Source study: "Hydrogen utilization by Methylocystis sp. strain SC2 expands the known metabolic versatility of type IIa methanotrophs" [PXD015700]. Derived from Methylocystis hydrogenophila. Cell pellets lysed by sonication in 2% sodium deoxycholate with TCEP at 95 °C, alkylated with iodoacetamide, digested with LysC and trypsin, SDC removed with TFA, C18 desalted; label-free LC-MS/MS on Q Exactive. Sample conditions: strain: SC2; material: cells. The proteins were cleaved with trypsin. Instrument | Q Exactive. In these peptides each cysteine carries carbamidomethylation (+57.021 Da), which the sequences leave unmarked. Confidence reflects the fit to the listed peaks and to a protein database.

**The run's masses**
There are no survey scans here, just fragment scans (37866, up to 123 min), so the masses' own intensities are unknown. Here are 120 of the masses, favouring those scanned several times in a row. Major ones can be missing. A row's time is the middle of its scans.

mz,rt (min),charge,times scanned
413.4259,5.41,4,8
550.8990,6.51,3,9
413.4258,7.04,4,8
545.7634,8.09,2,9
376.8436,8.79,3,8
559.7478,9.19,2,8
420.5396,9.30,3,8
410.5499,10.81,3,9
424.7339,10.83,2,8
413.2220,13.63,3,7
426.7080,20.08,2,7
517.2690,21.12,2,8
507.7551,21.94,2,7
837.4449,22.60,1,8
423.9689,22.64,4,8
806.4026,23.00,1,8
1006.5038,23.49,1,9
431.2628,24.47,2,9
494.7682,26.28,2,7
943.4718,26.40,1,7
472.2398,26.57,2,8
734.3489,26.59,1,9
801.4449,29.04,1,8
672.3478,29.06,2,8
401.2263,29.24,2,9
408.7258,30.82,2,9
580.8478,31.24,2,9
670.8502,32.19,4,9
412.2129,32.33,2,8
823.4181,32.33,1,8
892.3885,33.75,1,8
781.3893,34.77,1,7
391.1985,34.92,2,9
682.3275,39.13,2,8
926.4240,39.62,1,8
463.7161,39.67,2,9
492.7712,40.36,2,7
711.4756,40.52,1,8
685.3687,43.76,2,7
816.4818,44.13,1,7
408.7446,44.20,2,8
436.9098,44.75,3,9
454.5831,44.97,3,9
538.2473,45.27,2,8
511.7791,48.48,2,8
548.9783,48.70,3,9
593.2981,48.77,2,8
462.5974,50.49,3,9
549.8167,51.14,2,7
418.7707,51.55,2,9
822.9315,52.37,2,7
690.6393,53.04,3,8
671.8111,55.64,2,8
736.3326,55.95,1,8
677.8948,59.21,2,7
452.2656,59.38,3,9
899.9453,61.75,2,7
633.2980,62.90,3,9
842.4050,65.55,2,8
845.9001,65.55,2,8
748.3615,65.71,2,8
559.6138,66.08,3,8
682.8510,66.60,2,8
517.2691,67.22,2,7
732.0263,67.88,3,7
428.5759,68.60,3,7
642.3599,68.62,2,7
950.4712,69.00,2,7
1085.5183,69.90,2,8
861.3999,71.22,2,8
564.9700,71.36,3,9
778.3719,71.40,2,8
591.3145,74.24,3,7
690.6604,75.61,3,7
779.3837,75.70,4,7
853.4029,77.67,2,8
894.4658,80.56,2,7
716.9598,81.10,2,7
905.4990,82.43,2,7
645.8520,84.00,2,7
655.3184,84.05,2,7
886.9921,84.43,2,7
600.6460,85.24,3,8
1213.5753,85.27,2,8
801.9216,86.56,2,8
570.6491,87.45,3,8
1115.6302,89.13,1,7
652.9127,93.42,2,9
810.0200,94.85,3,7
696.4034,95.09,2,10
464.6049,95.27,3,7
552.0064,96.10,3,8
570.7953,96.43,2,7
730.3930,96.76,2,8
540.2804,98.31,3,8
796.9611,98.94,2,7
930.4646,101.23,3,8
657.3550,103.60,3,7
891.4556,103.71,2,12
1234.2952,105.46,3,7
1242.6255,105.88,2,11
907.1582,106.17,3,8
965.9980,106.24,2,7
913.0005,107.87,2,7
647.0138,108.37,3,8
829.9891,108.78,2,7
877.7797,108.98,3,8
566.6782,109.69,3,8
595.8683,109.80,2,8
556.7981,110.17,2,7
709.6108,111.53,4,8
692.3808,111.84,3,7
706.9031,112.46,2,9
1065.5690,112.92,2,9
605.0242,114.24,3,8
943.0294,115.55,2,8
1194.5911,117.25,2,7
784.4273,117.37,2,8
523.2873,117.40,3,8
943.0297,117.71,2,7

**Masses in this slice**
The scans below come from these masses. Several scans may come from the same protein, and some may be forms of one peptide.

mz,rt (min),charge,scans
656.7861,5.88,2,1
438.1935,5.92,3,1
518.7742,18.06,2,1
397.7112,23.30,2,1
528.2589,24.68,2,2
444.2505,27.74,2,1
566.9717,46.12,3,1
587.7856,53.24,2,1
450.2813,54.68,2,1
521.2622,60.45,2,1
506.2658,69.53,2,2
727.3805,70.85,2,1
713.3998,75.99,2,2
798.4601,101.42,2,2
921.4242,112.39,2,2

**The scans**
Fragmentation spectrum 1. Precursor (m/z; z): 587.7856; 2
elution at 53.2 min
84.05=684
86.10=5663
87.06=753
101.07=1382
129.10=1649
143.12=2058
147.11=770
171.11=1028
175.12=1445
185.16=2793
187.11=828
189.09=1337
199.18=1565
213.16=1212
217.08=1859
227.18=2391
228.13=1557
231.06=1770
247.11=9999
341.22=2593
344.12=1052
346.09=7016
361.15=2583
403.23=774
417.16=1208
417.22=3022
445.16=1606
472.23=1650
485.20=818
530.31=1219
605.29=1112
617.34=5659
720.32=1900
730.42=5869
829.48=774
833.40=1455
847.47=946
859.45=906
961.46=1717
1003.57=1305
Ranking:
1) DDDVLSIGANR (confident)
Source protein: DNA topoisomerase 1 (topA, A0A3G8M1L3, Methylocystis rosea)
Marked peaks: {"Imm-L/I": 86.10, "Imm-N": 87.06, "y1": 175.12, "b2": 231.06, "b3": 346.09, "a4": 417.16, "y4": 417.22, "b4": 445.16, "y5": 530.31, "y6": 617.34, "y7": 730.42}

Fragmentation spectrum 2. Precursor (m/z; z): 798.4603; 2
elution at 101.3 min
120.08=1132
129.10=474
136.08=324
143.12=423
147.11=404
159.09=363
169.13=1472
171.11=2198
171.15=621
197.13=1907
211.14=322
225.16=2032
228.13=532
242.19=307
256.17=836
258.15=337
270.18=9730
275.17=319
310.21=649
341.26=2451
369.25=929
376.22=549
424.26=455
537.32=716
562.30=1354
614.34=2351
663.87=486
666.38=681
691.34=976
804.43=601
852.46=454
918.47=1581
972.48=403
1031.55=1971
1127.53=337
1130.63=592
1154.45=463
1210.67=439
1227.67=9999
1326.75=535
Ranking:
1) IGVVPVINLEWTQK (confident)
Source protein: Phosphoribulokinase (EHO51_00045, A0A3G8M0X5, Methylocystis rosea)
Marked peaks: {"y1-H2O": 129.10, "a2": 143.12, "y1": 147.11, "Imm-W": 159.09, "int VP-CO": 169.13, "b2": 171.11, "int VP": 197.13, "int IN": 228.13, "a3": 242.19, "int GVV": 256.17, "y2-NH3": 258.15, "b3": 270.18, "y2": 275.17, "int PVI": 310.21, "a4": 341.26, "b4": 369.25, "y3": 376.22, "int PVIN": 424.26, "y4": 562.30, "y10(2+)": 614.34, "y11(2+)": 663.87, "int PVINLE": 666.38, "y5": 691.34, "y6": 804.43, "y7": 918.47, "y8": 1031.55, "y9": 1130.63, "y10": 1227.67, "y11": 1326.75}

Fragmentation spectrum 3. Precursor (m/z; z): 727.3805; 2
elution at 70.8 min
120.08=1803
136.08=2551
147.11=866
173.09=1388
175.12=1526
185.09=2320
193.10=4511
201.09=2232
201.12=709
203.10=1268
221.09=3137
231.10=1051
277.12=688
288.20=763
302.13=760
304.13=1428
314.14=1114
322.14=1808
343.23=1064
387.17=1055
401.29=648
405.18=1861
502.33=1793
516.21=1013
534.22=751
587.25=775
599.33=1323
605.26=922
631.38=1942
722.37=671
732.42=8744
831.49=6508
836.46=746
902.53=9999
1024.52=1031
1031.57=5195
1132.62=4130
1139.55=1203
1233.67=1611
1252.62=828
Ranking:
1) GYTTEAVTETILR (confident)
Source protein: Phosphoribulokinase (EHO51_00045, A0A3G8M0X5, Methylocystis rosea)
Marked peaks: {"Imm-Y": 136.08, "int EA-CO": 173.09, "y1": 175.12, "int TT-H2O": 185.09, "a2": 193.10, "int EA": 201.09, "int VT": 201.12, "int TT": 203.10, "b2": 221.09, "int TE": 231.10, "y2": 288.20, "int TEA": 302.13, "b3-H2O": 304.13, "b3": 322.14, "y3": 401.29, "b4-H2O": 405.18, "y4": 502.33, "b5-H2O": 534.22, "b6-H2O": 605.26, "y5": 631.38, "y6": 732.42, "y7": 831.49, "y8": 902.53, "y9": 1031.57, "y10": 1132.62, "y11": 1233.67}

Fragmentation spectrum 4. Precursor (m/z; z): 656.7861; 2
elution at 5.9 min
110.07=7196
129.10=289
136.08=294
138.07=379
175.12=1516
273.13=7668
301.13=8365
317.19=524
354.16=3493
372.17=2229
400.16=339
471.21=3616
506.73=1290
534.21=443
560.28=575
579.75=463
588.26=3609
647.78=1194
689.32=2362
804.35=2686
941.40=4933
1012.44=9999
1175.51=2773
Ranking:
1) HYAHDENEAAR (confident)
Source protein: Phosphoribulokinase (EHO51_00045, A0A3G8M0X5, Methylocystis rosea)
Marked peaks: {"Imm-H": 110.07, "Imm-Y": 136.08, "y1": 175.12, "a2": 273.13, "b2": 301.13, "y3": 317.19, "b3-H2O": 354.16, "b3": 372.17, "y8(2+)": 471.21, "y9(2+)": 506.73, "b9(2+)": 534.21, "y5": 560.28, "y10-NH3(2+)": 579.75, "y10(2+)": 588.26, "prec-H2O(2+)": 647.78, "y6": 689.32, "y7": 804.35, "y8": 941.40, "y9": 1012.44, "y10": 1175.51}

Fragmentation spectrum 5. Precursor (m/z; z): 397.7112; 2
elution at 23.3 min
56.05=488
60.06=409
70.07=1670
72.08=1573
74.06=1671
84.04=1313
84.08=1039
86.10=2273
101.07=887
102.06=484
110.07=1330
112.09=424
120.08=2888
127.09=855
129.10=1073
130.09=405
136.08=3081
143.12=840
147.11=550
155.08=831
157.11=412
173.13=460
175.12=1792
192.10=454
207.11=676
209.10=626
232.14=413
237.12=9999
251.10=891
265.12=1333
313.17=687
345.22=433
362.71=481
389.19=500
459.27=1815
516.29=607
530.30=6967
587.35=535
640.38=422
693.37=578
Ranking:
1) TYANIGR (confident)
Source protein: DNA topoisomerase 1 (topA, A0A3G8M1L3, Methylocystis rosea)
Marked peaks: {"a1": 74.06, "Imm-L/I": 86.10, "Imm-R-NH3": 112.09, "Imm-Y": 136.08, "y1-H2O": 157.11, "y1": 175.12, "y2": 232.14, "a2": 237.12, "b2": 265.12, "y3": 345.22, "y4": 459.27, "y5": 530.30, "y6": 693.37}

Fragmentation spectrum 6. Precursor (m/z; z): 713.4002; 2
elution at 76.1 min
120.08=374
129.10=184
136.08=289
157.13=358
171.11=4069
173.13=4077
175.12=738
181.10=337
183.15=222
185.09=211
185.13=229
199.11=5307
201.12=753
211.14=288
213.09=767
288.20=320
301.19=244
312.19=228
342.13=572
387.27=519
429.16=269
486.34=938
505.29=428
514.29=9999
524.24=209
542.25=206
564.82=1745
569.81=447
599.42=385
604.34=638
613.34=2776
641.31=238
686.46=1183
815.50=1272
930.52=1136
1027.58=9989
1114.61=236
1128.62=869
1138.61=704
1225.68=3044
Ranking:
1) SIPTPDESIVVIR (confident)
Source protein: Phosphoribulokinase (EHO51_00045, A0A3G8M0X5, Methylocystis rosea)
Marked peaks: {"int PT-CO": 171.11, "a2": 173.13, "y1": 175.12, "int PT-H2O": 181.10, "int IP-CO": 183.15, "int PD-CO": 185.09, "int PT": 199.11, "b2": 201.12, "int IP": 211.14, "int PD": 213.09, "y2": 288.20, "int IPT": 312.19, "int PDE": 342.13, "y3": 387.27, "int PDES": 429.16, "y4": 486.34, "y9-H2O(2+)": 505.29, "y9(2+)": 514.29, "int PDESI": 542.25, "y10(2+)": 564.82, "y5": 599.42, "y11-H2O(2+)": 604.34, "y11(2+)": 613.34, "int PDESIV": 641.31, "y6": 686.46, "y7": 815.50, "y8": 930.52, "y9": 1027.58, "y10": 1128.62, "y11": 1225.68}

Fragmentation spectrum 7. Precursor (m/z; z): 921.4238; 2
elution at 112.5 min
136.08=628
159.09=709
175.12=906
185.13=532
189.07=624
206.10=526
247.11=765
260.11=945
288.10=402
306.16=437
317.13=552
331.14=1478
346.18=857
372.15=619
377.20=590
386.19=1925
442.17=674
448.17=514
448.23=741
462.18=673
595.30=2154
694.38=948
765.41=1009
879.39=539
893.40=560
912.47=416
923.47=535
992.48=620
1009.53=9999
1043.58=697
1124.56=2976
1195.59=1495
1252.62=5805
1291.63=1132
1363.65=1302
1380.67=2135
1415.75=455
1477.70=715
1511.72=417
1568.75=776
Ranking:
1) AAMGMQGADPFAVFAAMR (confident)
Source protein: Hydroxyacylglutathione hydrolase (gloB, A0A3G8M832, Methylocystis rosea)
Marked peaks: {"y1": 175.12, "int MG": 189.07, "int MQ": 260.11, "y2": 306.16, "int GMQ": 317.13, "b4": 331.14, "int QGAD": 372.15, "y3": 377.20, "int MGMQ": 448.17, "y4": 448.23, "b5": 462.18, "y5": 595.30, "y6": 694.38, "y7": 765.41, "y8": 912.47, "y9": 1009.53, "y10": 1124.56, "y11": 1195.59, "y12": 1252.62, "y13-NH3": 1363.65, "y13": 1380.67, "y14": 1511.72, "y15": 1568.75}

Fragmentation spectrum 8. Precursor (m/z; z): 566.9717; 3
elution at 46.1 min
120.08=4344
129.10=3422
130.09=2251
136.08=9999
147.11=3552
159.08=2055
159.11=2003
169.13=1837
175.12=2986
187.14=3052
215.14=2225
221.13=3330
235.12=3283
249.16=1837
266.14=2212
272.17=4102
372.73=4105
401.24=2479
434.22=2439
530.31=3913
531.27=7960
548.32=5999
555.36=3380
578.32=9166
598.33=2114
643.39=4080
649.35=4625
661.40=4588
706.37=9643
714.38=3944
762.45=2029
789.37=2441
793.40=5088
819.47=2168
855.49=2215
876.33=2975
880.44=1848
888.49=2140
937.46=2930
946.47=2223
Ranking:
1) HPIISITGSSGAGTSSVK (confident)
Source protein: Phosphoribulokinase (EHO51_00045, A0A3G8M0X5, Methylocystis rosea)
Marked peaks: {"y1-H2O": 129.10, "y1-NH3": 130.09, "y1": 147.11, "int TG": 159.08, "int IT-CO": 187.14, "int IT": 215.14, "b2": 235.12, "b7-H2O(2+)": 372.73, "b8-H2O(2+)": 401.24, "b5-H2O": 530.31, "b5": 548.32, "y6": 578.32, "b6-H2O": 643.39, "y7": 649.35, "b6": 661.40, "y8": 706.37, "b7": 762.45, "y9": 793.40, "b8": 819.47, "y10": 880.44, "b9-H2O": 888.49, "y11": 937.46}

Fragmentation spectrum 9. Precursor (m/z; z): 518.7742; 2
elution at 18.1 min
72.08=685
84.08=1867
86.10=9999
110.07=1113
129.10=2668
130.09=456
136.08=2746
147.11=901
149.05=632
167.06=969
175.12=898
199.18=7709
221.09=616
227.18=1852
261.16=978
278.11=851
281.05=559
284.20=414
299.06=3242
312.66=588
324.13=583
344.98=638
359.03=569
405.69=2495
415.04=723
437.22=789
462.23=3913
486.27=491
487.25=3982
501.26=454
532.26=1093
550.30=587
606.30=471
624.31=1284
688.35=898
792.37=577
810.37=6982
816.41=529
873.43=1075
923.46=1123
Ranking:
1) LLGEHPEGGK (confident)
Source protein: DNA topoisomerase 1 (topA, A0A3G8M1L3, Methylocystis rosea)
Marked peaks: {"Imm-K-NH3": 84.08, "Imm-L/I": 86.10, "Imm-H": 110.07, "y1-H2O": 129.10, "y1-NH3": 130.09, "y1": 147.11, "a2": 199.18, "b2": 227.18, "y3": 261.16, "b3": 284.20, "y6(2+)": 312.66, "int GEH": 324.13, "y8(2+)": 405.69, "int LGEH": 437.22, "y9(2+)": 462.23, "y5": 487.25, "b5": 550.30, "y6-H2O": 606.30, "y6": 624.31, "y8-H2O": 792.37, "y8": 810.37, "y9": 923.46}

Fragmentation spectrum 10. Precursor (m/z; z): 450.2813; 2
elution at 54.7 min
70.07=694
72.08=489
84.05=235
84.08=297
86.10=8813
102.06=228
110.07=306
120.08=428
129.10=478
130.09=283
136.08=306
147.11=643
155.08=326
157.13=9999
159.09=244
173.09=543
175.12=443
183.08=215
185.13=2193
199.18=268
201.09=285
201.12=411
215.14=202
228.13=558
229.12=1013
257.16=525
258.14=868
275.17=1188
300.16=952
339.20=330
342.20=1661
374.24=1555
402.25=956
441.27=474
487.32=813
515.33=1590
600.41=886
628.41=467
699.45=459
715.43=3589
Ranking:
1) AIDLIVQK (confident)
Source protein: DNA topoisomerase 1 (topA, A0A3G8M1L3, Methylocystis rosea)
Marked peaks: {"Imm-V": 72.08, "Imm-Q-NH3": 84.05, "Imm-K-NH3": 84.08, "Imm-L/I": 86.10, "y1-H2O": 129.10, "y1-NH3": 130.09, "y1": 147.11, "a2": 157.13, "b2": 185.13, "int ID-CO": 201.12, "int VQ": 228.13, "int ID": 229.12, "y2-H2O": 257.16, "y2-NH3": 258.14, "y2": 275.17, "b3": 300.16, "int IDL": 342.20, "y3": 374.24, "int DLIV": 441.27, "y4": 487.32, "y5": 600.41, "y6": 715.43}

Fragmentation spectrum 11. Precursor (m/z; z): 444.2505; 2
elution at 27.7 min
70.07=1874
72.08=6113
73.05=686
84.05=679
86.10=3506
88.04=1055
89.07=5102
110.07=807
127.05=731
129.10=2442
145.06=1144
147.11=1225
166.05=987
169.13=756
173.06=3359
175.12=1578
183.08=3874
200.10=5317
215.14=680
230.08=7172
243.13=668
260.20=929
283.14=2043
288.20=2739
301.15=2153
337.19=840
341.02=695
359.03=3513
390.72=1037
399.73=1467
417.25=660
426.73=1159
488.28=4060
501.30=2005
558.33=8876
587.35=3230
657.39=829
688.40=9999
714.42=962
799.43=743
Ranking:
1) AQTVAELR (confident)
Source protein: Hydroxyacylglutathione hydrolase (gloB, A0A3G8M832, Methylocystis rosea)
Marked peaks: {"Imm-V": 72.08, "Imm-E-H2O": 84.05, "Imm-L/I": 86.10, "y1": 175.12, "b2-NH3": 183.08, "b2": 200.10, "int EL-CO": 215.14, "int EL": 243.13, "b3-H2O": 283.14, "y2": 288.20, "b3": 301.15, "y7-H2O(2+)": 399.73, "y3": 417.25, "y4": 488.28, "y5": 587.35, "y6": 688.40, "y7-NH3": 799.43}
Looks chimeric with: DGGVGPGSIK/2 at m/z 443.73, with y1 147.11, b2 173.06, b3 230.08, y2 260.20, y5 501.30, y6 558.33, y7 657.39, y8 714.42

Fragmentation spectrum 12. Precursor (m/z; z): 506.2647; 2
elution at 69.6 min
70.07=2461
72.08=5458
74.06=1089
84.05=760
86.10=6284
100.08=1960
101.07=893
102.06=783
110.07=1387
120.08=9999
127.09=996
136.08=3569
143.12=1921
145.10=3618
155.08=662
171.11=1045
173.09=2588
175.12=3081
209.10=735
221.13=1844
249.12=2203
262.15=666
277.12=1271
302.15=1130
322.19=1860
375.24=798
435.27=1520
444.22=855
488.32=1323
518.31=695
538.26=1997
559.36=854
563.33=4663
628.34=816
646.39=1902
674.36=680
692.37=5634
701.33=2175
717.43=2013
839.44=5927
Ranking:
1) ATFEQIFR (confident)
Source protein: Phosphoribulokinase (EHO51_00045, A0A3G8M0X5, Methylocystis rosea)
Marked peaks: {"Imm-T": 74.06, "Imm-E-H2O": 84.05, "Imm-L/I": 86.10, "Imm-Q": 101.07, "Imm-E": 102.06, "Imm-F": 120.08, "a2": 145.10, "b2-H2O": 155.08, "b2": 173.09, "y1": 175.12, "int TF-CO": 221.13, "int TF": 249.12, "int FE": 277.12, "b3-H2O": 302.15, "y2": 322.19, "y3": 435.27, "y4": 563.33, "y5-H2O": 674.36, "y5": 692.37, "y6": 839.44}

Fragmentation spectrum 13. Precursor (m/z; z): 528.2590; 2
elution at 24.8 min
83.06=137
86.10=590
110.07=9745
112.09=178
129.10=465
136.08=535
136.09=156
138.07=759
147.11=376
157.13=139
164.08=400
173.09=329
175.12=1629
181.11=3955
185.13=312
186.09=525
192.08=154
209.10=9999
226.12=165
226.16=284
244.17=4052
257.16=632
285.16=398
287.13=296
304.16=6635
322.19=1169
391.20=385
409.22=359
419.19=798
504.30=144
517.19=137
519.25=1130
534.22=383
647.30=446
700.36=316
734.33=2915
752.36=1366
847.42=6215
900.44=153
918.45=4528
Ranking:
1) HALSLDDER (confident)
Source protein: DUF2235 domain-containing protein (F7D13_02215, A0ABX6EDI2, Methylocystis rosea)
Marked peaks: {"Imm-L/I": 86.10, "Imm-H": 110.07, "Imm-R-NH3": 112.09, "int AL-CO": 157.13, "y1": 175.12, "a2": 181.11, "int AL": 185.13, "b2": 209.10, "y2-NH3": 287.13, "y2": 304.16, "b3": 322.19, "b4": 409.22, "y3": 419.19, "b5-H2O": 504.30, "y4-NH3": 517.19, "prec-H2O(2+)": 519.25, "y4": 534.22, "y5": 647.30, "y6": 734.33, "b7": 752.36, "y7": 847.42, "y8-H2O": 900.44, "y8": 918.45}

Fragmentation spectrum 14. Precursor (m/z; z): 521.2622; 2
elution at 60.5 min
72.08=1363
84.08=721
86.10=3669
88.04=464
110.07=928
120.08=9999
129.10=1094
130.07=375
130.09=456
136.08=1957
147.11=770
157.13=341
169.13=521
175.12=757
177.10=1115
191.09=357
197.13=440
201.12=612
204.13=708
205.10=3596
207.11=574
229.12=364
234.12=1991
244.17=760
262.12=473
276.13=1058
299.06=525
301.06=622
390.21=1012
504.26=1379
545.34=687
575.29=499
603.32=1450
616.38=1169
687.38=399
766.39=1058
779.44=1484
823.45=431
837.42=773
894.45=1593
Ranking:
1) FGAYVNWGK (confident)
Source protein: DNA topoisomerase 1 (topA, A0A3G8M1L3, Methylocystis rosea)
Marked peaks: {"Imm-V": 72.08, "Imm-K-NH3": 84.08, "Imm-F": 120.08, "y1-H2O": 129.10, "y1-NH3": 130.09, "Imm-Y": 136.08, "y1": 147.11, "a2": 177.10, "y2": 204.13, "b2": 205.10, "b3": 276.13, "y3": 390.21, "y4": 504.26, "y5": 603.32, "y6": 766.39, "y7": 837.42, "y8": 894.45}

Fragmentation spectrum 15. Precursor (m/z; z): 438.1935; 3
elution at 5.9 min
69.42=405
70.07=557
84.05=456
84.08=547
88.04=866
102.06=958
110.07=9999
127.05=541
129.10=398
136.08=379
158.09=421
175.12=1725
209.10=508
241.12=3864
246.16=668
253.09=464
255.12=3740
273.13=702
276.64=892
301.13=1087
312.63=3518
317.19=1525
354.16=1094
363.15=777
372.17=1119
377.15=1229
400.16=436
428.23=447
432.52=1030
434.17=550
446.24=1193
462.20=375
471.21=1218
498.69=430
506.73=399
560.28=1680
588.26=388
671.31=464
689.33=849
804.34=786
The same neutral mass as scan 4, in a different charge state and at about the same time. The peaks in common include scan 4's y1, y3, y5, y6, y7, y8(2+), y9(2+) and y10(2+).
Ranking:
1) HYAHDENEAAR (confident)
Source protein: Phosphoribulokinase (EHO51_00045, A0A3G8M0X5, Methylocystis rosea)
Marked peaks: {"Imm-E-H2O": 84.05, "Imm-D": 88.04, "Imm-E": 102.06, "Imm-H": 110.07, "Imm-Y": 136.08, "y1-NH3": 158.09, "y1": 175.12, "int AH": 209.10, "y2": 246.16, "int HD": 253.09, "b4(2+)": 255.12, "a2": 273.13, "b2": 301.13, "b5(2+)": 312.63, "y3": 317.19, "b3-H2O": 354.16, "b3": 372.17, "b6(2+)": 377.15, "y4-H2O": 428.23, "prec-NH3(3+)": 432.52, "b7(2+)": 434.17, "y4": 446.24, "y8-H2O(2+)": 462.20, "y8(2+)": 471.21, "b8(2+)": 498.69, "y9(2+)": 506.73, "y5": 560.28, "y10(2+)": 588.26, "y6-H2O": 671.31, "y6": 689.33, "y7": 804.34}

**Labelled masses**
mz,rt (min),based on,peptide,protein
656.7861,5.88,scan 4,HYAHDENEAAR,Phosphoribulokinase (A0A3G8M0X5)
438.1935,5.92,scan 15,HYAHDENEAAR,Phosphoribulokinase (A0A3G8M0X5)
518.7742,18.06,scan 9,LLGEHPEGGK,topA
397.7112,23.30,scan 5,TYANIGR,topA
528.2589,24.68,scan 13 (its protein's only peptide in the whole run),HALSLDDER,DUF2235 domain-containing protein (A0ABX6EDI2) (rests on one peptide)
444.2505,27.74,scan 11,AQTVAELR,gloB
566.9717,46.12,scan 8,HPIISITGSSGAGTSSVK,Phosphoribulokinase (A0A3G8M0X5)
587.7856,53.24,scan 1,DDDVLSIGANR,topA
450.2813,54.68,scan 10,AIDLIVQK,topA
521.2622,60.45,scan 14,FGAYVNWGK,topA
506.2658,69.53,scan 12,ATFEQIFR,Phosphoribulokinase (A0A3G8M0X5)
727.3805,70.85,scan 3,GYTTEAVTETILR,Phosphoribulokinase (A0A3G8M0X5)
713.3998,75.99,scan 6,SIPTPDESIVVIR,Phosphoribulokinase (A0A3G8M0X5)
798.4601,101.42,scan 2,IGVVPVINLEWTQK,Phosphoribulokinase (A0A3G8M0X5)
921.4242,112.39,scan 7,AAMGMQGADPFAVFAAMR,gloB

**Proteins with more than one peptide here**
- Scans 1, 5, 9, 10 and 14: 5 peptides of DNA topoisomerase 1 (topA, A0A3G8M1L3, Methylocystis rosea). These scans cover residues 743-768, 851-860 and 868-876 of its 973 residues.
- Scans 2, 3, 4, 6, 8, 12 and 15: 6 peptides of Phosphoribulokinase (EHO51_00045, A0A3G8M0X5, Methylocystis rosea). These scans cover residues 5-30, 97-107, 152-165, 174-186 and 222-234 of its 291 residues.
- Scans 7 and 11: 2 peptides of Hydroxyacylglutathione hydrolase (gloB, A0A3G8M832, Methylocystis rosea). These scans cover residues 196-203 and 233-250 of its 258 residues.